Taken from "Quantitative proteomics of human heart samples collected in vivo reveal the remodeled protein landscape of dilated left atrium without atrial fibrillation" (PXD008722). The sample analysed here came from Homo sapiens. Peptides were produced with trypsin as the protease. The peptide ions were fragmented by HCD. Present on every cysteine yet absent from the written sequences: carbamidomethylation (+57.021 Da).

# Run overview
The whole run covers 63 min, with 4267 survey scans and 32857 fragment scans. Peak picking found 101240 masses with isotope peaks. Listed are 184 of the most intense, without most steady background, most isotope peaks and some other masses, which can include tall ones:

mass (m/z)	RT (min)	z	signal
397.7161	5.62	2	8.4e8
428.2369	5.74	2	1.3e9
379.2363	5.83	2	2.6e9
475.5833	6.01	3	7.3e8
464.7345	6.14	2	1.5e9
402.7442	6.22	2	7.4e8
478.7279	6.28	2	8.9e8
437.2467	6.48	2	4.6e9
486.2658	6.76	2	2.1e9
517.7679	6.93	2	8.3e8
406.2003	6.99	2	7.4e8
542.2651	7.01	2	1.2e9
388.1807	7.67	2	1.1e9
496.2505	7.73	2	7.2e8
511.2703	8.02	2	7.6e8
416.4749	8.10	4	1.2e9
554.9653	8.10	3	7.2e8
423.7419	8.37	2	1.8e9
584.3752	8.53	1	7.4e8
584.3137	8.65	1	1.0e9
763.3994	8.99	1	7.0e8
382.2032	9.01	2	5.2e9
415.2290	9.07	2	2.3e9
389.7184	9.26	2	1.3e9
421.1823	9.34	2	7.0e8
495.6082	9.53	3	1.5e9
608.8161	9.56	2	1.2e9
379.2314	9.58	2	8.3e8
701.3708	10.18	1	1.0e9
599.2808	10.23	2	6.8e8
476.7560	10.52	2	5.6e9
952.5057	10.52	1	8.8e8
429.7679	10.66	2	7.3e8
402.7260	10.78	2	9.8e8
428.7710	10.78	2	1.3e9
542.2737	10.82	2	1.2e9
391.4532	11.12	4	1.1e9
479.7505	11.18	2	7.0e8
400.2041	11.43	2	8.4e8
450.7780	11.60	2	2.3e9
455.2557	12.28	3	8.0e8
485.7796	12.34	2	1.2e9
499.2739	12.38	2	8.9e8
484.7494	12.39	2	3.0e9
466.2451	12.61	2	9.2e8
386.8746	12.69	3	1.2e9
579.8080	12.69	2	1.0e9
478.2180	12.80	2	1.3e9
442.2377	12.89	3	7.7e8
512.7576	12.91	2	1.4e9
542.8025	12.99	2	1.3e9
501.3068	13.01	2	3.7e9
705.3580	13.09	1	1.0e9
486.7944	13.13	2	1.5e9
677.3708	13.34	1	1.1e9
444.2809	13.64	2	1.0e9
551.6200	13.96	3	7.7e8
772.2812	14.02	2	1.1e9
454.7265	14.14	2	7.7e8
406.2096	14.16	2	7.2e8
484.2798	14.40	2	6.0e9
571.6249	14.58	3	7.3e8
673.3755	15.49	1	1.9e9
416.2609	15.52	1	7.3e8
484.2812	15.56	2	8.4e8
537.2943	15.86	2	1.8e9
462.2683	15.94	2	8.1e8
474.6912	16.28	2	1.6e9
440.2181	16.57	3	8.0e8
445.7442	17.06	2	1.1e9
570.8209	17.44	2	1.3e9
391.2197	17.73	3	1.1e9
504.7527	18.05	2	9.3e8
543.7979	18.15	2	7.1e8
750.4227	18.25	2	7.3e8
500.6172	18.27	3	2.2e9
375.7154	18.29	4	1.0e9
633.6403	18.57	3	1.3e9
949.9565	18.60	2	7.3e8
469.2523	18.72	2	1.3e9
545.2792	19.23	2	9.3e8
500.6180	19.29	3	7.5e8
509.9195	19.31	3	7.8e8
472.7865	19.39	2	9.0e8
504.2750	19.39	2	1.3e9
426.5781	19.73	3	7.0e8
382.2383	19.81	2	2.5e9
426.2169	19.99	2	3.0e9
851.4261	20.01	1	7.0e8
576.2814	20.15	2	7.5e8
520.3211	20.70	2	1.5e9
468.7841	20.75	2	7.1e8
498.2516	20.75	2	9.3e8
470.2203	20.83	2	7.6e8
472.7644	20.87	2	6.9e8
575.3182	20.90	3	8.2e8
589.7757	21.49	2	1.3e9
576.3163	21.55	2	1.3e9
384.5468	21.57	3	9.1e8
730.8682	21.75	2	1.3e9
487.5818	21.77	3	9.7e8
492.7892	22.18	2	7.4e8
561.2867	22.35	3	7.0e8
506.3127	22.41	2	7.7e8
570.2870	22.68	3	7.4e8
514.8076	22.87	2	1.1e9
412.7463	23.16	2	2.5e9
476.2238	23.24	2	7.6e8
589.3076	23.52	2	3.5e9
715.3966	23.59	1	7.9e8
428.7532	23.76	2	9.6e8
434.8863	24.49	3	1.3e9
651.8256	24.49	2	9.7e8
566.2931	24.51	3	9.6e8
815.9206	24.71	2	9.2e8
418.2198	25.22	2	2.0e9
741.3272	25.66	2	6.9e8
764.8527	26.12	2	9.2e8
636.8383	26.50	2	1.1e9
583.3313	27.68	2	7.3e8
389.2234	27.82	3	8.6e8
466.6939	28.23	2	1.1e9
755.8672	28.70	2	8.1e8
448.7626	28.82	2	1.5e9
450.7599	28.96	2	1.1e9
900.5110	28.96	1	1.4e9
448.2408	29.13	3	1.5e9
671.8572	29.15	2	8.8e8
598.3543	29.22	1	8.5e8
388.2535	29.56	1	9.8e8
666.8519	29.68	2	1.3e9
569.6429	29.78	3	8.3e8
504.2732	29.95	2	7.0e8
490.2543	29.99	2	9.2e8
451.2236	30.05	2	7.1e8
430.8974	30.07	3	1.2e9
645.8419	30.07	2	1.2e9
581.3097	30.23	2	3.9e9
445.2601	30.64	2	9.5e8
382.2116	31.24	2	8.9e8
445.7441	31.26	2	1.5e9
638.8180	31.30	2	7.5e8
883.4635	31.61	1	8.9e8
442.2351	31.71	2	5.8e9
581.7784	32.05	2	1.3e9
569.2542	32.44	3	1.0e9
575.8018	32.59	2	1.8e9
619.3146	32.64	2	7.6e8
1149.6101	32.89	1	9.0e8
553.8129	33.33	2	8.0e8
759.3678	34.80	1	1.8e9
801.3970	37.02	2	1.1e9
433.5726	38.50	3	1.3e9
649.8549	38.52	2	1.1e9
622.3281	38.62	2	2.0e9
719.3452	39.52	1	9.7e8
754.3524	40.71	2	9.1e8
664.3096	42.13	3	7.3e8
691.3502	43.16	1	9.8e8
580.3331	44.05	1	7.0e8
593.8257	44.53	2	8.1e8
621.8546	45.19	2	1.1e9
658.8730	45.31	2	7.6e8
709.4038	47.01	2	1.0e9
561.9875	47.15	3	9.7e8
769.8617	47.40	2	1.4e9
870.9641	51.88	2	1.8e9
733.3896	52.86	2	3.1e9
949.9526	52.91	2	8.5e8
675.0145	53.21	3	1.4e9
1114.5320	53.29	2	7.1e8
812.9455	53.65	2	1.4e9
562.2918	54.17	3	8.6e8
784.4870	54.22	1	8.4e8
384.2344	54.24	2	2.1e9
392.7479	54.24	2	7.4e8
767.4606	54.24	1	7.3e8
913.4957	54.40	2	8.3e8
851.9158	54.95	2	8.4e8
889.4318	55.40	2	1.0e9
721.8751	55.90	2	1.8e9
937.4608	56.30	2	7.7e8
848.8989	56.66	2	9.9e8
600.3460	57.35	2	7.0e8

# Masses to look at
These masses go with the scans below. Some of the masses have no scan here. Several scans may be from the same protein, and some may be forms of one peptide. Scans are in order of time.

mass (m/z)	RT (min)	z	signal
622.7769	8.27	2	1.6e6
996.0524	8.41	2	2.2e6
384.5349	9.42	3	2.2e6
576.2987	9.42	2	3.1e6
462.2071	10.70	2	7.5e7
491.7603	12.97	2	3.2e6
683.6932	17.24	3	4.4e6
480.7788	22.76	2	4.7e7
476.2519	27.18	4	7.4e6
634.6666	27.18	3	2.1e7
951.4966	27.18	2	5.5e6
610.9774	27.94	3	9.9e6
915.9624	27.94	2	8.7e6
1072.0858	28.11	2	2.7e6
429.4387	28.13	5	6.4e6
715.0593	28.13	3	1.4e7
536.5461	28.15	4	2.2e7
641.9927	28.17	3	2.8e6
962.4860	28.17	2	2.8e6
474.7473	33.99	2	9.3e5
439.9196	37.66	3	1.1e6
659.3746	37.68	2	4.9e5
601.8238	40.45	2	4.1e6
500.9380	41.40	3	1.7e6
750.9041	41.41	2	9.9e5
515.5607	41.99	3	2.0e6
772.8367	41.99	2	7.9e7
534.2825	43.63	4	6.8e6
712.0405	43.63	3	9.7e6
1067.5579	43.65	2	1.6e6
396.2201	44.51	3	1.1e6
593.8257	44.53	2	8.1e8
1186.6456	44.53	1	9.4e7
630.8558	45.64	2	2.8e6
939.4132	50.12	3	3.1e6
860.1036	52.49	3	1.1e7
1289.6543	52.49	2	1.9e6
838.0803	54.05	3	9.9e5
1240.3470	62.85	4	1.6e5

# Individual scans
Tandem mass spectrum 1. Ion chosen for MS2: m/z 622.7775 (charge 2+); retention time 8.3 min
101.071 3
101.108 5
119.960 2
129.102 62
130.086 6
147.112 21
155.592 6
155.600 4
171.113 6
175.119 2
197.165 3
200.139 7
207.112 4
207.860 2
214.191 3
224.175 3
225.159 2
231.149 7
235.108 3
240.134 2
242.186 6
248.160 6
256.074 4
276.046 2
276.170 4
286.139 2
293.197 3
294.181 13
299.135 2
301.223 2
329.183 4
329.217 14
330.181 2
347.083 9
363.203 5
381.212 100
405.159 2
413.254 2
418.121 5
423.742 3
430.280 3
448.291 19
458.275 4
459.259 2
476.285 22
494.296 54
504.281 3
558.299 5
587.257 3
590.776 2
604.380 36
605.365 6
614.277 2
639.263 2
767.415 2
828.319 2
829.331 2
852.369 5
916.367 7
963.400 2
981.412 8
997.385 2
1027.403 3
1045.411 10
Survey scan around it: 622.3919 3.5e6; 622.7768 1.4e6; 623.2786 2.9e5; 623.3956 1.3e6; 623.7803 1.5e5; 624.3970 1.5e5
Interpreted peaks: 147.112 [y_1 +K], 248.160 [y_2 +T], 639.263 [y_5 +EM[Oxidation]D], 829.331 [y_6 +W[Trp->Kynurenin]], 916.367 [y_7 +S], 1045.411 [y_8 +E], 587.257 [y_9++ +K], 200.139 [b_2 +AK], 329.183 [b_3 +E], 997.385 [b_8], 129.102 [y_1-H2O], 130.086 [y_1-NH3], 852.369 [y_7-CH4SO], 981.412 [y_8-CH4SO], 1027.403 [y_8-H2O], 590.776 [precursor-CH4SO++], 101.108 [immonium K]
Top candidate: AKESW[Trp->Kynurenin]EM[Oxidation]DTK
Estimated confidence: weak

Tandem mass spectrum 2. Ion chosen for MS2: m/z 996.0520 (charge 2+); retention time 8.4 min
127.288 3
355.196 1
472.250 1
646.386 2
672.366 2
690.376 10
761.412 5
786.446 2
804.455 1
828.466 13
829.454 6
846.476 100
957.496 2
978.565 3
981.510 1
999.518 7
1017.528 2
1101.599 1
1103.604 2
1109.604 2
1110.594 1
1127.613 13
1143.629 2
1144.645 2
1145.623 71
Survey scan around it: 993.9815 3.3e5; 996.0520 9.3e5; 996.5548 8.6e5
Interpreted peaks: no ion series assigned
Top candidate: none found

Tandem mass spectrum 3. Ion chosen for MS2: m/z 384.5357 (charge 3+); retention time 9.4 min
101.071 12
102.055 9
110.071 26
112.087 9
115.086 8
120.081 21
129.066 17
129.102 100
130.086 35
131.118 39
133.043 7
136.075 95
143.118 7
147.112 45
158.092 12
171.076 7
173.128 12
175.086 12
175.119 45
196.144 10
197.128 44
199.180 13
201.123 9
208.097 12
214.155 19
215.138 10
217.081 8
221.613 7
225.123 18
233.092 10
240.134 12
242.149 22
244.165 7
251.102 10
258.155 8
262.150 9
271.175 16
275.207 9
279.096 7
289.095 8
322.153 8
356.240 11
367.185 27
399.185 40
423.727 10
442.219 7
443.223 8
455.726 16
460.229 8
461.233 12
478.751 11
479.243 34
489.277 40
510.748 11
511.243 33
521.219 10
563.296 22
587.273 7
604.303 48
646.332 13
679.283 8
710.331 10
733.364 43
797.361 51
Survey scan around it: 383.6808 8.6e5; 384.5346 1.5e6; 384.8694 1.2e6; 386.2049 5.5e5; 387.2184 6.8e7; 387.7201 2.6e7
Interpreted peaks: 147.112 [y_1 +K], 275.207 [y_2 +K], 563.296 [y_4 +CQ], 710.331 [y_5 +M[Oxidation]], 797.361 [y_6 +S], 399.185 [y_6++], 455.726 [y_7++ +I], 242.149 [b_2 +LQ], 129.102 [y_1-H2O], 130.086 [y_1-NH3], 646.332 [y_5-CH4SO], 733.364 [y_6-CH4SO], 367.185 [y_6-CH4SO++], 423.727 [y_7-CH4SO++], 510.748 [y_8-H2O++], 511.243 [y_8-NH3++], 225.123 [b_2-NH3], 214.155 [a_2], 101.071 [immonium Q], 133.043 [immonium C(cam)]
Top candidate: LQISM[Oxidation]CQKK
Estimated confidence: very strong

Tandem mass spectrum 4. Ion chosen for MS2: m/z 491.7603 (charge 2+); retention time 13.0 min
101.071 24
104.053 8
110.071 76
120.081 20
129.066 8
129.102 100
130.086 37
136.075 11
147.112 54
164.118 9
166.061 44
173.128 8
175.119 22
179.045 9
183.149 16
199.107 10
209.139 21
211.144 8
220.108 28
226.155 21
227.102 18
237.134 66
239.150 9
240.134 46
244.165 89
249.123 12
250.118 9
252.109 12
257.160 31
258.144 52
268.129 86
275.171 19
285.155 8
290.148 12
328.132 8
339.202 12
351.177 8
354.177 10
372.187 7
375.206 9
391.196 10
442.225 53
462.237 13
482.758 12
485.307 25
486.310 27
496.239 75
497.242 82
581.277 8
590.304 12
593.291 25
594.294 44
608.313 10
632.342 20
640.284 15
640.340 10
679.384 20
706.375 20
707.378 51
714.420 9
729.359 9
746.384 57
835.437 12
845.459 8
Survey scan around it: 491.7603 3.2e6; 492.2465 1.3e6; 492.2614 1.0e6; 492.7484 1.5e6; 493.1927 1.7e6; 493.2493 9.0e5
Interpreted peaks: 147.112 [y_1 +K], 244.165 [y_2 +P], 375.206 [y_3 +M], 462.237 [y_4 +S], 632.342 [y_6 +GI], 746.384 [y_7 +N], 442.225 [y_8++ +H], 237.134 [b_2 +VH], 351.177 [b_3 +N], 608.313 [b_6 +GIS], 129.102 [y_1-H2O], 130.086 [y_1-NH3], 226.155 [y_2-H2O], 729.359 [y_7-NH3], 590.304 [b_6-H2O], 209.139 [a_2], 482.758 [precursor-H2O++], 240.134 [internal GIS-H2O], 258.144 [internal GIS], 285.155 [internal NGI], 372.187 [internal NGIS], 104.053 [immonium M], 110.071 [immonium H]
Top candidate: VHNGISMPK
Estimated confidence: very strong

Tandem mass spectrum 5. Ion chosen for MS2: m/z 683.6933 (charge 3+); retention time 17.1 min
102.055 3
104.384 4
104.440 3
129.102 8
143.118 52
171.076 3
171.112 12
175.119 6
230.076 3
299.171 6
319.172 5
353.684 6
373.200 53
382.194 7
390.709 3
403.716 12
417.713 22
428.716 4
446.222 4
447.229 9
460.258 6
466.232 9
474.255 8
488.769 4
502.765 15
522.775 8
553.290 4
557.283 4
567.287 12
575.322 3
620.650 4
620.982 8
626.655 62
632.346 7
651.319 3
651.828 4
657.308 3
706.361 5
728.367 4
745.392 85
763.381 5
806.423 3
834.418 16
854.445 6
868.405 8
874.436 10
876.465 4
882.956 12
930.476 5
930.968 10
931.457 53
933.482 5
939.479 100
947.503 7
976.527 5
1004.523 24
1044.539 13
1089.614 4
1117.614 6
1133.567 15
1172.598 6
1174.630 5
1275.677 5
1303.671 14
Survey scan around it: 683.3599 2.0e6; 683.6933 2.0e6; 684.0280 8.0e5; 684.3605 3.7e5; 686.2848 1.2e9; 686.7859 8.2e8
Interpreted peaks: 175.119 [y_1 +R], 632.346 [y_5], 763.381 [y_6 +M], 382.194 [y_6++], 834.418 [y_7 +A], 417.713 [y_7++], 931.457 [y_8 +P], 466.232 [y_8++], 930.476 [b_10]
Top candidate: M[Oxidation]RVAAATAAAGAGPAMAVWTR as its M+3 isotope
Estimated confidence: very weak

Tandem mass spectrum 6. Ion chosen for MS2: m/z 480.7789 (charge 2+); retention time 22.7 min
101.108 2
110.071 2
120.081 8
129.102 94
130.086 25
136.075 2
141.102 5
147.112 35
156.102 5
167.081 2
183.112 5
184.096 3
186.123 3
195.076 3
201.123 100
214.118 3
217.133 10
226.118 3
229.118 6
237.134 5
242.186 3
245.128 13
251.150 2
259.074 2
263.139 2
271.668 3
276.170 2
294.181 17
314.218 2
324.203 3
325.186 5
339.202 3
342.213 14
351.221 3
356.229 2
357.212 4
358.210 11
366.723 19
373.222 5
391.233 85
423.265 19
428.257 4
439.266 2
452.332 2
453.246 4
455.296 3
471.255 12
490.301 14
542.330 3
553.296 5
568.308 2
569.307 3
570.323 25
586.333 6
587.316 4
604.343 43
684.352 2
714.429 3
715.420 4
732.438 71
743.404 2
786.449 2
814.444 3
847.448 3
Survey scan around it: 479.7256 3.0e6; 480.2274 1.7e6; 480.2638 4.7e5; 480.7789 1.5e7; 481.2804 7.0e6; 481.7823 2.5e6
Interpreted peaks: 147.112 [y_1 +K], 294.181 [y_2 +F], 391.233 [y_3 +P], 490.301 [y_4 +V], 604.343 [y_5 +N], 732.438 [y_6 +K], 366.723 [y_6++], 423.265 [y_7++ +I], 229.118 [b_2 +DI], 357.212 [b_3 +K], 471.255 [b_4 +N], 570.323 [b_5 +V], 814.444 [b_7 +PF], 129.102 [y_1-H2O], 130.086 [y_1-NH3], 276.170 [y_2-H2O], 373.222 [y_3-H2O], 587.316 [y_5-NH3], 358.210 [y_6-NH3++], 339.202 [b_3-H2O], 453.246 [b_4-H2O], 553.296 [b_5-NH3], 325.186 [b_6-H2O++], 201.123 [a_2], 542.330 [a_5], 786.449 [a_7], 186.123 [internal NV-CO], 214.118 [internal NV], 217.133 [internal PF-CO], 242.186 [internal IK], 245.128 [internal PF], 342.213 [internal KNV], 356.229 [internal IKN], 439.266 [internal KNVP], 455.296 [internal IKNV], 101.108 [immonium K], 120.081 [immonium F]
Top candidate: DIKNVPFK
Estimated confidence: very strong

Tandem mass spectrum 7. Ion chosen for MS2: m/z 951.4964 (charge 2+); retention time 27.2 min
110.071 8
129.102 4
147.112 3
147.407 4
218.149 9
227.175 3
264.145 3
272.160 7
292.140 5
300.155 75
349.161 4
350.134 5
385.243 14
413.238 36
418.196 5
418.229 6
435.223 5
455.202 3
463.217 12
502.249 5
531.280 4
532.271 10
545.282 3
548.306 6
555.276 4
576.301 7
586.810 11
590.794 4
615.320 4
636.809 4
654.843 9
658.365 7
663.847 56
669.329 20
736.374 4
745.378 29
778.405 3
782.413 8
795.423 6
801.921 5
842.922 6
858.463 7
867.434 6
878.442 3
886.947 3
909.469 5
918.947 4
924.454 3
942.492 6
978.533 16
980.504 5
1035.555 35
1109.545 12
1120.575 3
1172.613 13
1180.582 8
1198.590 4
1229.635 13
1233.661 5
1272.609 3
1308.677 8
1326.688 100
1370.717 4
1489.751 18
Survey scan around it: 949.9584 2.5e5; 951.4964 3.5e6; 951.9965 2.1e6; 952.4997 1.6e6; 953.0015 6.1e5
Interpreted peaks: 147.112 [y_1 +K], 218.149 [y_2 +A], 418.229 [y_4 +AE], 532.271 [y_5 +N], 669.329 [y_6 +H], 782.413 [y_7 +I], 978.533 [y_9 +PV], 1035.555 [y_10 +G], 1172.613 [y_11 +H], 586.810 [y_11++], 1229.635 [y_12 +G], 615.320 [y_12++], 1326.688 [y_13 +P], 663.847 [y_13++], 1489.751 [y_14 +Y], 745.378 [y_14++], 801.921 [y_15++ +I], 858.463 [y_16++ +I], 300.155 [b_3 +ADI], 413.238 [b_4 +I], 576.301 [b_5 +Y], 867.434 [b_8 +PGH], 924.454 [b_9 +G], 1120.575 [b_11 +PV], 1233.661 [b_12 +I], 1370.717 [b_13 +H], 778.405 [b_15++ +NA], 842.922 [b_16++ +E], 878.442 [b_17++ +A], 129.102 [y_1-H2O], 1308.677 [y_13-H2O], 654.843 [y_13-H2O++], 736.374 [y_14-H2O++], 502.249 [b_10-H2O++], 272.160 [a_3], 385.243 [a_4], 548.306 [a_5], 942.492 [precursor-H2O++], 227.175 [internal II], 292.140 [internal PGH], 349.161 [internal PGHG], 455.202 [internal YPGH], 545.282 [internal PGHGPV], 110.071 [immonium H]
Top candidate: ADIIYPGHGPVIHNAEAK
Estimated confidence: very strong

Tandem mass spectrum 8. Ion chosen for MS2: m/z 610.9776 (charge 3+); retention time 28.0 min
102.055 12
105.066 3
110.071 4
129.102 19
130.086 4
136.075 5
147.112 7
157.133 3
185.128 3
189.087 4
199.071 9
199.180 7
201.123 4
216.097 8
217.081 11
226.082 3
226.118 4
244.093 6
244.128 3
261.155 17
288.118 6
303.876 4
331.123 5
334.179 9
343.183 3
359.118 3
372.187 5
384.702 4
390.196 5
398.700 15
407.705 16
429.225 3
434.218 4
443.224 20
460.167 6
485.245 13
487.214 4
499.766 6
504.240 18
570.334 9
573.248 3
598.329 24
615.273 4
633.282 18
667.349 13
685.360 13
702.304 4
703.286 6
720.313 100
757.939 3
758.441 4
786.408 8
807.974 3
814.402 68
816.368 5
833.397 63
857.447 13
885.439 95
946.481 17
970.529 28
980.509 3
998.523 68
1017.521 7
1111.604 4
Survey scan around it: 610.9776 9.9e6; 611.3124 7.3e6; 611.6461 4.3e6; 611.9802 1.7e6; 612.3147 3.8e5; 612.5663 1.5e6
Interpreted peaks: 147.112 [y_1 +K], 261.155 [y_2 +N], 390.196 [y_3 +E], 504.240 [y_4 +N], 633.282 [y_5 +E], 720.313 [y_6 +S], 833.397 [y_7 +I], 946.481 [y_8 +L], 1017.521 [y_9 +A], 485.245 [b_5], 598.329 [b_6 +I], 685.360 [b_7 +S], 343.183 [b_7++], 814.402 [b_8 +E], 407.705 [b_8++], 885.439 [b_9 +A], 443.224 [b_9++], 998.523 [b_10 +L], 499.766 [b_10++], 1111.604 [b_11 +I], 129.102 [y_1-H2O], 130.086 [y_1-NH3], 244.128 [y_2-NH3], 372.187 [y_3-H2O], 487.214 [y_4-NH3], 615.273 [y_5-H2O], 702.304 [y_6-H2O], 703.286 [y_6-NH3], 816.368 [y_7-NH3], 667.349 [b_7-H2O], 334.179 [b_7-H2O++], 398.700 [b_8-H2O++], 434.218 [b_9-H2O++], 980.509 [b_10-H2O], 570.334 [a_6], 786.408 [a_8], 857.447 [a_9], 970.529 [a_10], 157.133 [internal AL-CO], 185.128 [internal AL], 189.087 [internal SE-CO], 199.071 [internal SE-H2O], 201.123 [internal IS], 216.097 [internal EN-CO], 217.081 [internal SE], 226.082 [internal EN-H2O], 244.093 [internal EN], 288.118 [internal SEA], 331.123 [internal SEN], 460.167 [internal SENE], 102.055 [immonium E]
Top candidate: RPSSGISEALISENENK
Estimated confidence: very strong

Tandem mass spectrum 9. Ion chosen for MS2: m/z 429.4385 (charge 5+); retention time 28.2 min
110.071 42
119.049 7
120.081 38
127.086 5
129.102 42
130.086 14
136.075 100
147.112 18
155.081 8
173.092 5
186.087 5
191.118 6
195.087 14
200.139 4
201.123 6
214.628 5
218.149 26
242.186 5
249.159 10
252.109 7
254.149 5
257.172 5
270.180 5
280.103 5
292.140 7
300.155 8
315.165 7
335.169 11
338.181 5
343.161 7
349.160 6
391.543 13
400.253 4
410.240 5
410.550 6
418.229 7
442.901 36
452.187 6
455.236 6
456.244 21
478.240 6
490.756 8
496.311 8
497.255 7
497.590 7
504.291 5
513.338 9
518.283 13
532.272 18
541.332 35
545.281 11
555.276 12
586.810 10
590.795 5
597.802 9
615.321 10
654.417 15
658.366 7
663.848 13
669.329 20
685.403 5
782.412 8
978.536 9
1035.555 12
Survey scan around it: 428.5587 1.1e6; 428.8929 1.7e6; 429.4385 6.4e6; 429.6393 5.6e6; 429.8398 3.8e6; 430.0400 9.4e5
Compared with scan 7, this peptide measures about 241.18 Da heavier. Shared peaks include that scan's y_5, y_6, y_7, y_9, y_10, y_11++, y_12++ and y_13++. Moved by the same mass: that scan's b_3 to 541.332 (b_5 here), b_4 to 654.417 (b_6 here).
Interpreted peaks: 147.112 [y_1 +K], 218.149 [y_2 +A], 418.229 [y_4 +AE], 532.272 [y_5 +N], 669.329 [y_6 +H], 335.169 [y_6++], 782.412 [y_7 +I], 978.536 [y_9 +PV], 1035.555 [y_10 +G], 518.283 [y_10++], 586.810 [y_11++ +H], 391.543 [y_11+++], 615.321 [y_12++ +G], 410.550 [y_12+++], 663.848 [y_13++ +P], 442.901 [y_13+++], 497.255 [y_14+++ +Y], 242.186 [b_2 +IK], 214.628 [b_4++ +AD], 541.332 [b_5 +I], 654.417 [b_6 +I], 129.102 [y_1-H2O], 130.086 [y_1-NH3], 200.139 [y_2-H2O], 201.123 [y_2-NH3], 410.240 [b_4-H2O], 513.338 [a_5], 127.086 [internal PG-CO], 155.081 [internal PG], 186.087 [internal NA], 195.087 [internal GH], 252.109 [internal HN], 254.149 [internal GPV], 292.140 [internal PGH], 300.155 [internal ADI], 315.165 [internal KAD], 349.160 [internal PGHG], 452.187 [internal HNAE], 545.281 [internal PGHGPV], 110.071 [immonium H], 136.075 [immonium Y], 497.590 [y_14+++ M+1]
Top candidate: IKADIIYPGHGPVIHNAEAK
Estimated confidence: very strong

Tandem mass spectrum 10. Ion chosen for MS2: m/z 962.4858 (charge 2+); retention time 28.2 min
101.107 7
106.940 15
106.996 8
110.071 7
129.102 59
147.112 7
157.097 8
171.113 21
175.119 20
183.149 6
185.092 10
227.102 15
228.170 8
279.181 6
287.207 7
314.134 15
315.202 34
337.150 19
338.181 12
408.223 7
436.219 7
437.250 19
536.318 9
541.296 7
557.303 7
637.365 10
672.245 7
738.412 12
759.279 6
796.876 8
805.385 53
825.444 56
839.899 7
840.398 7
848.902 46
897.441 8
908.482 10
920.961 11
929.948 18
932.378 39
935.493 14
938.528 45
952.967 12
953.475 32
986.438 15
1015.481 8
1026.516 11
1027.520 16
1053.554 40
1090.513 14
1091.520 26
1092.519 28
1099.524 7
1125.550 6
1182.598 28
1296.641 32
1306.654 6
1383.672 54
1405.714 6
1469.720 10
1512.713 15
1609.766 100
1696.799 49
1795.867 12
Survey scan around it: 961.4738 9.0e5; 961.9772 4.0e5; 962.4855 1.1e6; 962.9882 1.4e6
Interpreted peaks: 175.119 [y_1 +R], 338.181 [y_2 +Y], 437.250 [y_3 +V], 536.318 [y_4 +V], 637.365 [y_5 +T], 738.412 [y_6 +T], 825.444 [y_7 +S], 938.528 [y_8 +I], 1053.554 [y_9 +D], 1182.598 [y_10 +E], 1296.641 [y_11 +N], 1383.672 [y_12 +S], 1512.713 [y_13 +E], 1609.766 [y_14 +P], 805.385 [y_14++], 1696.799 [y_15 +S], 848.902 [y_15++], 1795.867 [y_16 +V], 228.170 [b_2 +KV], 315.202 [b_3 +S], 541.296 [b_5 +PE], 986.438 [b_9], 1099.524 [b_10 +I], 796.876 [y_14-NH3++], 839.899 [y_15-H2O++], 1469.720 [b_14-H2O], 101.107 [a_1], 287.207 [a_3], 953.475 [precursor-H2O++], 157.097 [internal SP-CO], 185.092 [internal SP], 227.102 [internal PE], 314.134 [internal SPE], 672.245 [internal PESNED], 840.398 [y_15-H2O++ M+1]
Top candidate: KVSPESNEDISTTVVYR
Estimated confidence: very strong

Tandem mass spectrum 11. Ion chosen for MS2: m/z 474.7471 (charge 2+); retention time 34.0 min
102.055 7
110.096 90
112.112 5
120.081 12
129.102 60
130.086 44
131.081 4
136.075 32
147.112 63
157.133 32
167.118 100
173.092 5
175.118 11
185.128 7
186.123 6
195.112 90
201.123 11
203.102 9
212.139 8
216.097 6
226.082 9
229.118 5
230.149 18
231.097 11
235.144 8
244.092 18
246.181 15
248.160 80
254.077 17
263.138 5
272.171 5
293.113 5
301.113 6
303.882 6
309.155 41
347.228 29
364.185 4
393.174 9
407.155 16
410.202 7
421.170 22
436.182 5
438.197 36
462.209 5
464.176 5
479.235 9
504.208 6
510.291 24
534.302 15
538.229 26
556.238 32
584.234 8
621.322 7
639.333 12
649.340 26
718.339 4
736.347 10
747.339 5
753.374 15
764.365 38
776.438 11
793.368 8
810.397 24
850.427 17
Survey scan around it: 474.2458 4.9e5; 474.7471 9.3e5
Interpreted peaks: 175.118 [y_1 +R], 479.235 [y_3 +W[Trp->Kynurenin]N], 649.340 [y_5 +GL], 764.365 [y_6 +D], 185.128 [b_2 +AL], 462.209 [y_3-NH3], 747.339 [y_6-NH3], 167.118 [b_2-H2O], 157.133 [a_2]
Top candidate: ALDGLW[Trp->Kynurenin]NR
Estimated confidence: strong

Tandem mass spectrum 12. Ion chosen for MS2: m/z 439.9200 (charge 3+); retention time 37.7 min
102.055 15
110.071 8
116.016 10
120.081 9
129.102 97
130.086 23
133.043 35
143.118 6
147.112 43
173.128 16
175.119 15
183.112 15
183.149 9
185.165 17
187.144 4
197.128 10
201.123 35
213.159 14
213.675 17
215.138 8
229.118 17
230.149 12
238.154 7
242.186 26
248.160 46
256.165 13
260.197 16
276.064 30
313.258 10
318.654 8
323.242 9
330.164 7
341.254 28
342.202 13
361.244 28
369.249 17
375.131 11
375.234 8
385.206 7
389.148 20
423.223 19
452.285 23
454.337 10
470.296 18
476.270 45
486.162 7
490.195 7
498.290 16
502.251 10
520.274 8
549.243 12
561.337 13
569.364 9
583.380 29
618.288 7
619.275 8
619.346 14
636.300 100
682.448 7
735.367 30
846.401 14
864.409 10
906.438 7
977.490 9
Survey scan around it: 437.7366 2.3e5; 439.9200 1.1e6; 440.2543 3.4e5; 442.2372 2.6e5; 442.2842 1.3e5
Interpreted peaks: 147.112 [y_1 +K], 248.160 [y_2 +T], 361.244 [y_3 +L], 476.270 [y_4 +D], 636.300 [y_5 +C], 318.654 [y_5++], 735.367 [y_6 +V], 864.409 [y_7 +E], 977.490 [y_8 +I], 242.186 [b_2 +LK], 341.254 [b_3 +V], 454.337 [b_4 +I], 583.380 [b_5 +E], 682.448 [b_6 +V], 129.102 [y_1-H2O], 130.086 [y_1-NH3], 230.149 [y_2-H2O], 618.288 [y_5-H2O], 619.275 [y_5-NH3], 846.401 [y_7-H2O], 323.242 [b_3-H2O], 313.258 [a_3], 185.165 [internal VI-CO], 187.144 [internal LT-CO], 197.128 [internal LT-H2O], 201.123 [internal EV-CO], 213.159 [internal VI], 215.138 [internal LT], 229.118 [internal EV], 276.064 [internal CD], 330.164 [internal DLT], 342.202 [internal VIE], 375.131 [internal VCD], 389.148 [internal EVC], 470.296 [internal KVIE], 490.195 [internal CDLT], 102.055 [immonium E], 133.043 [immonium C(cam)]
Top candidate: LKVIEVCDLTK
Estimated confidence: very strong

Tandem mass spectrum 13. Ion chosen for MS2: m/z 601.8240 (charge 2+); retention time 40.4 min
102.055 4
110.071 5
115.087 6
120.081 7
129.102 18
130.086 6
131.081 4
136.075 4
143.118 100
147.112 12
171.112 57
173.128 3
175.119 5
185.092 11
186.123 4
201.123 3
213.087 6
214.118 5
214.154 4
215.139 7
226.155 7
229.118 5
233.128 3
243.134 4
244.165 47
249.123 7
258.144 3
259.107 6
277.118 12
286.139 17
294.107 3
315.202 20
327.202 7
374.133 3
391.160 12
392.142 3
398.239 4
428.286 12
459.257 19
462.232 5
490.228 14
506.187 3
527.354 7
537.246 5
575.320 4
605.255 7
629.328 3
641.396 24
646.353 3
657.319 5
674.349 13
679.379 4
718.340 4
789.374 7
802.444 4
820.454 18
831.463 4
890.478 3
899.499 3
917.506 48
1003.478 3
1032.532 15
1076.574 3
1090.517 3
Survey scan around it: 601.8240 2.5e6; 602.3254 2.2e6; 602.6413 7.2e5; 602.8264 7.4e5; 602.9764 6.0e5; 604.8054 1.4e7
Interpreted peaks: no ion series assigned
Top candidate: no confident match

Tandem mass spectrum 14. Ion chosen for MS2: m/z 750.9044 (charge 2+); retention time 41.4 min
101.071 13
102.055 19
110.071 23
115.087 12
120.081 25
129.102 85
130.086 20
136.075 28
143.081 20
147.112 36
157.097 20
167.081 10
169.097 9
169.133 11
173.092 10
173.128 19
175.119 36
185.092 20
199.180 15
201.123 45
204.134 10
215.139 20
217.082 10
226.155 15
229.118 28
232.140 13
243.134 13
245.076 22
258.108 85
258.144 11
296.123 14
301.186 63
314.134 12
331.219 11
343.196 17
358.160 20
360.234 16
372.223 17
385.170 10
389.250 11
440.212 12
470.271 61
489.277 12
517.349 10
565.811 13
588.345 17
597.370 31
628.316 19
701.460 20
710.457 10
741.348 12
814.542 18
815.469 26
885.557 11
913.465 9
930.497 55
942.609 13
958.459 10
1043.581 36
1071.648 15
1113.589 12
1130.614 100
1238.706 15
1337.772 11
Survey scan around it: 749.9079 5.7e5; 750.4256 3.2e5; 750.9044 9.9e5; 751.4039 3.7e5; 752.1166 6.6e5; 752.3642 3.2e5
Interpreted peaks: 175.119 [y_1 +R], 360.234 [y_3 +GK], 489.277 [y_4 +E], 588.345 [y_5 +V], 815.469 [y_7 +NL], 930.497 [y_8 +D], 1043.581 [y_9 +L], 1130.614 [y_10 +S], 565.811 [y_10++], 143.081 [b_2 +AA], 258.108 [b_3 +D], 913.465 [b_9], 1113.589 [y_10-NH3], 440.212 [b_5-H2O], 115.087 [a_2], 102.055 [immonium E]
Top candidate: AADISLDNLVEGKR
Estimated confidence: very strong

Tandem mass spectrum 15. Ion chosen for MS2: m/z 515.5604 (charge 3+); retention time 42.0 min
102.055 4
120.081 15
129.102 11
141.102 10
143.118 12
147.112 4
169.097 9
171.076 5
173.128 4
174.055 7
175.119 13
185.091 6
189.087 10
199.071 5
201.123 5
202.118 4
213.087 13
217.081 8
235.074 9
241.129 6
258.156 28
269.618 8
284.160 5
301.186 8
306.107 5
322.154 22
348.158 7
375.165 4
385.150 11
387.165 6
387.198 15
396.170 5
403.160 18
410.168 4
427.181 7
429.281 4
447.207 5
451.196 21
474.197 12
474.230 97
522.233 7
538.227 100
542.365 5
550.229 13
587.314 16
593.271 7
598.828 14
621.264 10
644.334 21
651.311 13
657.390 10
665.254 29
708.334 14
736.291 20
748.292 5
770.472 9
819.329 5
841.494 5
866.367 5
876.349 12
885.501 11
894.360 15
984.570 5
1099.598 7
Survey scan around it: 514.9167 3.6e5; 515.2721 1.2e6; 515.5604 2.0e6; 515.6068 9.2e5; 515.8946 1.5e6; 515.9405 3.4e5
Interpreted peaks: 175.119 [y_1 +R], 322.154 [y_2 +M[Oxidation]], 451.196 [y_3 +E], 538.227 [y_4 +S], 269.618 [y_4++], 651.311 [y_5 +L], 708.334 [y_6 +G], 169.097 [b_2 +AP], 474.197 [b_4 +SW[Dioxidation]], 621.264 [b_5 +F], 736.291 [b_6 +D], 894.360 [b_8 +TG], 258.156 [y_2-CH4SO], 387.198 [y_3-CH4SO], 474.230 [y_4-CH4SO], 587.314 [y_5-CH4SO], 644.334 [y_6-CH4SO], 819.329 [b_7-H2O], 876.349 [b_8-H2O], 141.102 [a_2], 593.271 [a_5], 866.367 [a_8], 385.150 [internal PSW[Dioxidation]-H2O], 403.160 [internal PSW[Dioxidation]], 550.229 [internal PSW[Dioxidation]F], 665.254 [internal PSW[Dioxidation]FD], 102.055 [immonium E], 120.081 [immonium F]
Top candidate: APSW[Dioxidation]FDTGLSEM[Oxidation]R
Estimated confidence: strong

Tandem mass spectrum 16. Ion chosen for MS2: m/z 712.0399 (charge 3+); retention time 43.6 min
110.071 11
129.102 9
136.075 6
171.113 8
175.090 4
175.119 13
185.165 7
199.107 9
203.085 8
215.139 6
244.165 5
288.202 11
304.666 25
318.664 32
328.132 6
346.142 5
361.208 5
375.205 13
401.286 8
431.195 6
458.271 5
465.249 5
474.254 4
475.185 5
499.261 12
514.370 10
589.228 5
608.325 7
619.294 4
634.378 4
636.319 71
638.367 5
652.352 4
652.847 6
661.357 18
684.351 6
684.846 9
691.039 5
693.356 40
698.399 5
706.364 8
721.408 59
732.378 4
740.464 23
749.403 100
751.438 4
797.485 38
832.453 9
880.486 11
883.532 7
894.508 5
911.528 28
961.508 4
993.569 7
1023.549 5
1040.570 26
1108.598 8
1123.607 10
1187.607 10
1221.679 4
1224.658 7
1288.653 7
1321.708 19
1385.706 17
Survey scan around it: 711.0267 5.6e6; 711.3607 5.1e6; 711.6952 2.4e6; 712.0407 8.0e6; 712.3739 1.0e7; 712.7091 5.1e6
Interpreted peaks: 175.119 [y_1 +R], 288.202 [y_2 +L], 401.286 [y_3 +I], 514.370 [y_4 +L], 740.464 [y_6 +PE], 797.485 [y_7 +G], 911.528 [y_8 +N], 1040.570 [y_9 +E], 1187.607 [y_10 +M[Oxidation]], 1288.653 [y_11 +T], 1385.706 [y_12 +P], 693.356 [y_12++], 499.261 [b_4], 636.319 [b_5 +H], 318.664 [b_5++], 749.403 [b_6 +I], 375.205 [b_6++], 474.254 [b_8++ +PT], 894.508 [y_8-NH3], 1023.549 [y_9-NH3], 1123.607 [y_10-CH4SO], 1224.658 [y_11-CH4SO], 1321.708 [y_12-CH4SO], 661.357 [y_12-CH4SO++], 684.351 [y_12-H2O++], 684.846 [y_12-NH3++], 619.294 [b_5-NH3], 732.378 [b_6-NH3], 465.249 [b_8-H2O++], 608.325 [a_5], 721.408 [a_6], 706.364 [precursor-NH3+++], 171.113 [internal PT-CO], 199.107 [internal PT], 328.132 [internal PTM[Oxidation]-H2O], 346.142 [internal PTM[Oxidation]], 475.185 [internal PTM[Oxidation]E], 589.228 [internal PTM[Oxidation]EN], 110.071 [immonium H]
Top candidate: DRNLHIPTM[Oxidation]ENGPELILR
Estimated confidence: very strong

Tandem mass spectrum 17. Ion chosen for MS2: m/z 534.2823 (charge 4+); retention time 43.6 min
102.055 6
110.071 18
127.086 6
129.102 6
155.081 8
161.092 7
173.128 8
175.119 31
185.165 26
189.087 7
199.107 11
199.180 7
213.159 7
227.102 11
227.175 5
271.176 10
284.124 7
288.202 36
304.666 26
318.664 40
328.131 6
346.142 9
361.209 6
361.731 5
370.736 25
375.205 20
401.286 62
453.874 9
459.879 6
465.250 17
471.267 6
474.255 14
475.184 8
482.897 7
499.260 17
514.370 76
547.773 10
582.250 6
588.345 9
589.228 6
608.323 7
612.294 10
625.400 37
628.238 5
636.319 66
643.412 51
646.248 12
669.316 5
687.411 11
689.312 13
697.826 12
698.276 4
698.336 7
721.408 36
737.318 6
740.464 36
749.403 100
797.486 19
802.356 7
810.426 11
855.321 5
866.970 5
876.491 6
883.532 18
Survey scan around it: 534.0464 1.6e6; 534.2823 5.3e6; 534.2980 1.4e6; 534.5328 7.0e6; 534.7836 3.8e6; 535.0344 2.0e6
Same neutral mass as scan 16, at another charge and at about the same time. Recurring here: scan 16's b_6++, b_8++, y_1, y_2, y_3, y_4, y_6 and y_7.
Interpreted peaks: 175.119 [y_1 +R], 288.202 [y_2 +L], 401.286 [y_3 +I], 514.370 [y_4 +L], 643.412 [y_5 +E], 740.464 [y_6 +P], 370.736 [y_6++], 797.486 [y_7 +G], 499.260 [b_4], 636.319 [b_5 +H], 318.664 [b_5++], 749.403 [b_6 +I], 375.205 [b_6++], 474.255 [b_8++ +PT], 547.773 [b_9++ +M[Oxidation]], 612.294 [b_10++ +E], 669.316 [b_11++ +N], 697.826 [b_12++ +G], 271.176 [y_2-NH3], 625.400 [y_5-H2O], 361.731 [y_6-H2O++], 465.250 [b_8-H2O++], 689.312 [b_12-NH3++], 802.356 [b_14-NH3++], 471.267 [a_4], 608.323 [a_5], 721.408 [a_6], 127.086 [internal GP-CO], 155.081 [internal GP], 199.107 [internal PT], 199.180 [internal LI-CO], 227.102 [internal PE], 227.175 [internal LI], 284.124 [internal GPE], 328.131 [internal PTM[Oxidation]-H2O], 346.142 [internal PTM[Oxidation]], 475.184 [internal PTM[Oxidation]E], 589.228 [internal PTM[Oxidation]EN], 646.248 [internal PTM[Oxidation]ENG], 102.055 [immonium E], 110.071 [immonium H]
Top candidate: DRNLHIPTM[Oxidation]ENGPELILR
Estimated confidence: very strong

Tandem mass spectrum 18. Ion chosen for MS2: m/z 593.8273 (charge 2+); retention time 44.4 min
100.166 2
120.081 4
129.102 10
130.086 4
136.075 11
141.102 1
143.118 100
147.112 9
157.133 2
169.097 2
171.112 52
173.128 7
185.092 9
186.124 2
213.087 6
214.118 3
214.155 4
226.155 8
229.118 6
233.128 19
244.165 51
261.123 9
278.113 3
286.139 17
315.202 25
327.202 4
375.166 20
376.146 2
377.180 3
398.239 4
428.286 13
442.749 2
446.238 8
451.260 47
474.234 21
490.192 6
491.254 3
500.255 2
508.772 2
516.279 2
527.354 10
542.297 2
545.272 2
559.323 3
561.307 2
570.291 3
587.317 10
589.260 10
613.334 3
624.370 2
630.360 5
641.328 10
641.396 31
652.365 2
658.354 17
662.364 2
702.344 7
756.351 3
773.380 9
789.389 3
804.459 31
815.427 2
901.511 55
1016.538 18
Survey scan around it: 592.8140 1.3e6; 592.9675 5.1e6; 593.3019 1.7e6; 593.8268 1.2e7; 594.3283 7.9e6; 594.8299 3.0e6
Interpreted peaks: 147.112 [y_1 +K], 244.165 [y_2 +P], 315.202 [y_3 +A], 428.286 [y_4 +L], 527.354 [y_5 +V], 641.396 [y_6 +N], 804.459 [y_7 +Y], 901.511 [y_8 +P], 451.260 [y_8++], 1016.538 [y_9 +D], 508.772 [y_9++], 171.112 [b_2 +GL], 286.139 [b_3 +D], 129.102 [y_1-H2O], 130.086 [y_1-NH3], 226.155 [y_2-H2O], 624.370 [y_6-NH3], 442.749 [y_8-NH3++], 500.255 [y_9-NH3++], 143.118 [a_2], 141.102 [internal AP-CO], 169.097 [internal AP], 185.092 [internal DP-CO], 186.124 [internal NV-CO], 213.087 [internal DP], 214.118 [internal NV], 229.118 [internal LD], 233.128 [internal PY-CO], 261.123 [internal PY], 278.113 [internal YN], 327.202 [internal NVL], 375.166 [internal PYN], 377.180 [internal YNV], 398.239 [internal NVLA], 474.234 [internal PYNV], 490.192 [internal DPYN], 587.317 [internal PYNVL], 658.354 [internal PYNVLA], 136.075 [immonium Y]
Top candidate: GLDPYNVLAPK
Estimated confidence: very strong

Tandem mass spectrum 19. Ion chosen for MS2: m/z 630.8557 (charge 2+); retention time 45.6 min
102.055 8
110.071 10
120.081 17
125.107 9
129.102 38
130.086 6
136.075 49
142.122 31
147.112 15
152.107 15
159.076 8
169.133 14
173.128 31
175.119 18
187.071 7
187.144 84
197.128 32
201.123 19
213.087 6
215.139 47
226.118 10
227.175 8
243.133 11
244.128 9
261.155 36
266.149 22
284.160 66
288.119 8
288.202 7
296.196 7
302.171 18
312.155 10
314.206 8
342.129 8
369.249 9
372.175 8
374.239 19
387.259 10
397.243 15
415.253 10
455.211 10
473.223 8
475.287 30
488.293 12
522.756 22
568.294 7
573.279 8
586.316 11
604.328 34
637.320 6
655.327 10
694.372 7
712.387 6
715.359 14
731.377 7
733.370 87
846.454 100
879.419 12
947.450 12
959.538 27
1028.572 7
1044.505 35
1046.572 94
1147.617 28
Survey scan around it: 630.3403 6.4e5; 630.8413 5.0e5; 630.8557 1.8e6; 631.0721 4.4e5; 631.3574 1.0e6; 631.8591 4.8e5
Interpreted peaks: 147.112 [y_1 +K], 261.155 [y_2 +N], 374.239 [y_3 +L], 475.287 [y_4 +T], 604.328 [y_5 +E], 733.370 [y_6 +E], 846.454 [y_7 +L], 959.538 [y_8 +L], 1046.572 [y_9 +S], 1147.617 [y_10 +T], 215.139 [b_2 +LT], 302.171 [b_3 +S], 415.253 [b_4 +L], 129.102 [y_1-H2O], 130.086 [y_1-NH3], 244.128 [y_2-NH3], 586.316 [y_5-H2O], 715.359 [y_6-H2O], 197.128 [b_2-H2O], 284.160 [b_3-H2O], 397.243 [b_4-H2O], 187.144 [a_2], 387.259 [a_4], 173.128 [internal SL-CO], 201.123 [internal SL], 227.175 [internal LL], 243.133 [internal LE], 296.196 [internal SLL-H2O], 314.206 [internal SLL], 372.175 [internal LEE], 473.223 [internal LEET], 102.055 [immonium E]
Top candidate: LTSLLEETLNK
Estimated confidence: very strong

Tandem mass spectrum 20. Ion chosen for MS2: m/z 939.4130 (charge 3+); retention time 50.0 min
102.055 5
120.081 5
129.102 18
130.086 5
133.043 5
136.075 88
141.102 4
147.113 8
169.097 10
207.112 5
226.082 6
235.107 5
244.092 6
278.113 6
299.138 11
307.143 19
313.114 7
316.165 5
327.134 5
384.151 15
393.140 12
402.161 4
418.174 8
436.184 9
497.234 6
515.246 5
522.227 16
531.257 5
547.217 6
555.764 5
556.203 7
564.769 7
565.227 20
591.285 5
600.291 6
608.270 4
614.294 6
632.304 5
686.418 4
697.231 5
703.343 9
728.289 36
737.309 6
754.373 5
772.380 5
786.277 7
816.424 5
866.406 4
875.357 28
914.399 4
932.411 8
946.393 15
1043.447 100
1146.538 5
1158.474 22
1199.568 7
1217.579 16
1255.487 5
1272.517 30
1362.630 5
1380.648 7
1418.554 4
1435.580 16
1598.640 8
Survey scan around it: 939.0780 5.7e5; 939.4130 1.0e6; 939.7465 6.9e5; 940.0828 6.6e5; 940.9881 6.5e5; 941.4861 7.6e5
Interpreted peaks: 147.113 [y_1 +K], 307.143 [y_2 +C], 436.184 [y_3 +E], 565.227 [y_4 +E], 728.289 [y_5 +Y], 875.357 [y_6 +F], 946.393 [y_7 +A], 1043.447 [y_8 +P], 522.227 [y_8++], 1158.474 [y_9 +D], 1272.517 [y_10 +N], 1435.580 [y_11 +Y], 1598.640 [y_12 +Y], 244.092 [b_2 +EN], 402.161 [b_4 +SA], 515.246 [b_5 +L], 772.380 [b_7 +KE], 932.411 [b_8 +C], 1146.538 [b_10 +LT], 1217.579 [b_11 +A], 1380.648 [b_12 +Y], 129.102 [y_1-H2O], 130.086 [y_1-NH3], 418.174 [y_3-H2O], 547.217 [y_4-H2O], 1255.487 [y_10-NH3], 1418.554 [y_11-NH3], 226.082 [b_2-H2O], 313.114 [b_3-H2O], 384.151 [b_4-H2O], 497.234 [b_5-H2O], 754.373 [b_7-H2O], 914.399 [b_8-H2O], 564.769 [b_10-H2O++], 1199.568 [b_11-H2O], 600.291 [b_11-H2O++], 1362.630 [b_12-H2O], 102.055 [a_1], 141.102 [internal PA-CO], 169.097 [internal PA], 207.112 [internal AY-CO], 235.107 [internal AY], 278.113 [internal YN], 299.138 [internal YY-CO], 316.165 [internal PAF], 327.134 [internal YY], 393.140 [internal YND], 531.257 [internal LKEC], 556.203 [internal YYND], 608.270 [internal PAFYE], 737.309 [internal PAFYEE], 120.081 [immonium F], 133.043 [immonium C(cam)], 136.075 [immonium Y]
Top candidate: ENSALKECLTAYYNDPAFYEECK as its M+1 isotope
Estimated confidence: very strong

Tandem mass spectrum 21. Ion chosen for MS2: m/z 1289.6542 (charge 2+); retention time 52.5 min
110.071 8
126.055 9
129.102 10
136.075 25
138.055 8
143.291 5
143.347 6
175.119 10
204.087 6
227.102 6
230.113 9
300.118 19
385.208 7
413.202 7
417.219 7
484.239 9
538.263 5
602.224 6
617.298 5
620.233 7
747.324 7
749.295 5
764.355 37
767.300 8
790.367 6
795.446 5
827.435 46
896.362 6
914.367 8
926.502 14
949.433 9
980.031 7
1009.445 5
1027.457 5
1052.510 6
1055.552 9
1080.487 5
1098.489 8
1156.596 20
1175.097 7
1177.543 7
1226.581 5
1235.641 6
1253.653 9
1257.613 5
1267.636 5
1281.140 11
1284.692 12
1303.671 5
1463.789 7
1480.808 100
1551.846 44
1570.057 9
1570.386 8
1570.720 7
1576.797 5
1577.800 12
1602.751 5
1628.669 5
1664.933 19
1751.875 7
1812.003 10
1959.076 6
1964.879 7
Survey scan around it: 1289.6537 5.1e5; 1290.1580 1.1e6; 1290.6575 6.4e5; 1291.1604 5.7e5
Interpreted peaks: 175.119 [y_1 +R], 417.219 [y_3 +NQ], 617.298 [y_5 +AE], 827.435 [y_7 +PL], 926.502 [y_8 +V], 1055.552 [y_9 +E], 1156.596 [y_10 +T], 1284.692 [y_11 +K], 1480.808 [y_13 +PV], 1551.846 [y_14 +A], 1664.933 [y_15 +L], 1812.003 [y_16 +F], 1959.076 [y_17 +F], 980.031 [y_17++], 1175.097 [y_20++ +CTE], 230.113 [b_2 +TQ], 620.233 [b_5 +CTE], 767.300 [b_6 +F], 914.367 [b_7 +F], 1027.457 [b_8 +L], 1098.489 [b_9 +A], 1751.875 [b_15], 1463.789 [y_13-NH3], 602.224 [b_5-H2O], 749.295 [b_6-H2O], 896.362 [b_7-H2O], 1009.445 [b_8-H2O], 1080.487 [b_9-H2O], 1177.543 [b_10-H2O], 1281.140 [precursor-NH3++]
Top candidate: TQCTEFFLAPVKTEVPLAENQR
Estimated confidence: very strong

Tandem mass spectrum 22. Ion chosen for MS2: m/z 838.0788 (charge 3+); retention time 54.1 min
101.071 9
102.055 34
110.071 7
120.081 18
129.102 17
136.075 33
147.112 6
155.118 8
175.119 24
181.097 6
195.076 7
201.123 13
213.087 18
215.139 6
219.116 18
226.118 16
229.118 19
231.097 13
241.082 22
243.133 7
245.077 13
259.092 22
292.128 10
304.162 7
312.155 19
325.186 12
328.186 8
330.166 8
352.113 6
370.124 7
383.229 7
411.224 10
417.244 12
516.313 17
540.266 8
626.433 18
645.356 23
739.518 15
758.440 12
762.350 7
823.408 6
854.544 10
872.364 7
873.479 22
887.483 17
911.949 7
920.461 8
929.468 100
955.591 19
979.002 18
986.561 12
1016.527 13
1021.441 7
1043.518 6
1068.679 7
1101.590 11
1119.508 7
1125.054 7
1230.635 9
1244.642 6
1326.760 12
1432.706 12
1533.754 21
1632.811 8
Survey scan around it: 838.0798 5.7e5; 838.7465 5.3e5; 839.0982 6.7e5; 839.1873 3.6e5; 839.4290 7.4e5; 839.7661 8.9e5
Interpreted peaks: 175.119 [y_1 +R], 626.433 [y_5], 739.518 [y_6 +L], 854.544 [y_7 +D], 955.591 [y_8 +T], 1068.679 [y_9 +I], 1326.760 [y_11 +EE], 1125.054 [y_18-NH3++], 219.116 [a_2], 101.071 [immonium Q], 102.055 [immonium E], 136.075 [immonium Y]
Top candidate: M[Oxidation]VQQCCTYVEEITDLPIKLR
Estimated confidence: strong

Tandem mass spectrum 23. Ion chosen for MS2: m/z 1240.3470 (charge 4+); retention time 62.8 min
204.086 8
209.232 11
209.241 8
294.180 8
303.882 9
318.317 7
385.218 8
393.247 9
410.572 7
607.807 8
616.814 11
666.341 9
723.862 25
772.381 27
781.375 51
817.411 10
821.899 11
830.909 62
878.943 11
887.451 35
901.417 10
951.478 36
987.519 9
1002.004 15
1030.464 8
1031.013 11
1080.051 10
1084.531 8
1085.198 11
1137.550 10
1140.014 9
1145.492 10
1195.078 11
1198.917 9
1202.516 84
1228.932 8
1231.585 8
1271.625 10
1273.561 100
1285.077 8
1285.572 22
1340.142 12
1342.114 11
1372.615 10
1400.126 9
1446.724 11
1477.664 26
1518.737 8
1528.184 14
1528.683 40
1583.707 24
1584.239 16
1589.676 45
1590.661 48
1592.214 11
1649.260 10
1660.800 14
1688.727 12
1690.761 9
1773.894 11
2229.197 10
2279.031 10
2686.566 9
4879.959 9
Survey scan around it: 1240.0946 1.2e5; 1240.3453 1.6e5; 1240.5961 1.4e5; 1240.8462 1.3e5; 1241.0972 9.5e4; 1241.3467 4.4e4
Interpreted peaks: no ion series assigned
Top candidate: unassigned

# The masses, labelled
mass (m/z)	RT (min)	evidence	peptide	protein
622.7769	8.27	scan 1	AKESW[Trp->Kynurenin]EM[Oxidation]DTK (only a guess)	FKBP5, if the peptide is right
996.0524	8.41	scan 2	unknown	-
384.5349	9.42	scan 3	LQISM[Oxidation]CQKK	FKBP5
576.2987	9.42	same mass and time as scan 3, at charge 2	LQISM[Oxidation]CQKK	FKBP5
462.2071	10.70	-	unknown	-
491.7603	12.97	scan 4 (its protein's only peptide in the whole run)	VHNGISMPK	FSD2 (rests on one peptide)
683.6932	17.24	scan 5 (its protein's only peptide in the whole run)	M[Oxidation]RVAAATAAAGAGPAMAVWTR as its M+3 isotope (only a guess)	SNTB2, if the peptide is right (rests on one peptide)
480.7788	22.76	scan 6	DIKNVPFK	HSPA9
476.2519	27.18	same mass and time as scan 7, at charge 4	ADIIYPGHGPVIHNAEAK	LACTB2
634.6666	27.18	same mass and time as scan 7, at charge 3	ADIIYPGHGPVIHNAEAK	LACTB2
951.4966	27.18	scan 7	ADIIYPGHGPVIHNAEAK	LACTB2
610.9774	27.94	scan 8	RPSSGISEALISENENK	SYNPO2
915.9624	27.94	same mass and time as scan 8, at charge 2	RPSSGISEALISENENK	SYNPO2
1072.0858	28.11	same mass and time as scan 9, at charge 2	IKADIIYPGHGPVIHNAEAK	LACTB2
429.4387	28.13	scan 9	IKADIIYPGHGPVIHNAEAK	LACTB2
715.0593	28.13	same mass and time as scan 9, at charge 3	IKADIIYPGHGPVIHNAEAK	LACTB2
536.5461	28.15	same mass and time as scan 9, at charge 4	IKADIIYPGHGPVIHNAEAK	LACTB2
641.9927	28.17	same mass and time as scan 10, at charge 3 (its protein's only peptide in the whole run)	KVSPESNEDISTTVVYR	GLS (rests on one peptide)
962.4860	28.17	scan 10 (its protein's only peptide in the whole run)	KVSPESNEDISTTVVYR	GLS (rests on one peptide)
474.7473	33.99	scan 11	ALDGLW[Trp->Kynurenin]NR	H6PD
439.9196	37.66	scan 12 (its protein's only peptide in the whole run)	LKVIEVCDLTK	PHAF1 (rests on one peptide)
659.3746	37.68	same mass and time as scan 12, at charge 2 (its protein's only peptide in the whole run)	LKVIEVCDLTK	PHAF1 (rests on one peptide)
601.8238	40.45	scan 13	unknown	-
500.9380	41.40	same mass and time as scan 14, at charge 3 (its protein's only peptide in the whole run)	AADISLDNLVEGKR	TP53BP1 (rests on one peptide)
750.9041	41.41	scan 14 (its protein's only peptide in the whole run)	AADISLDNLVEGKR	TP53BP1 (rests on one peptide)
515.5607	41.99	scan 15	APSW[Dioxidation]FDTGLSEM[Oxidation]R	CRYAB
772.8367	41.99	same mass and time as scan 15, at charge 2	APSW[Dioxidation]FDTGLSEM[Oxidation]R	CRYAB
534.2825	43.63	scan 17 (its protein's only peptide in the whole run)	DRNLHIPTM[Oxidation]ENGPELILR	BCAT2 (rests on one peptide)
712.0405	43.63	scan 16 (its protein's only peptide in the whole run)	DRNLHIPTM[Oxidation]ENGPELILR	BCAT2 (rests on one peptide)
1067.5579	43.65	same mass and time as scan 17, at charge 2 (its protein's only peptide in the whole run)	DRNLHIPTM[Oxidation]ENGPELILR	BCAT2 (rests on one peptide)
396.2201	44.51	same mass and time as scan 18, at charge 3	GLDPYNVLAPK	COX5B
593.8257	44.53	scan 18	GLDPYNVLAPK	COX5B
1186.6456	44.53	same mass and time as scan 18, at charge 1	GLDPYNVLAPK	COX5B
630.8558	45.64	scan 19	LTSLLEETLNK	NRBP1
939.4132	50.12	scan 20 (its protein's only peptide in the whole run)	ENSALKECLTAYYNDPAFYEECK as its M+1 isotope	CMC1 (rests on one peptide)
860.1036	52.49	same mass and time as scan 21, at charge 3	TQCTEFFLAPVKTEVPLAENQR	SYNPO2
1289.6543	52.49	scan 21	TQCTEFFLAPVKTEVPLAENQR	SYNPO2
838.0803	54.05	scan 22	M[Oxidation]VQQCCTYVEEITDLPIKLR	PSMD12
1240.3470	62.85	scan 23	unknown	-

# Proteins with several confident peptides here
- Scans 7 and 9: 2 peptides of Endoribonuclease LACTB2 (LACTB2, Q53H82). These scans cover residues 190-209 of its 288 residues.
- Scans 8 and 21: 2 peptides of Synaptopodin-2 (SYNPO2, Q9UMS6). These scans cover residues 86-102 and 126-147 of its 1093 residues.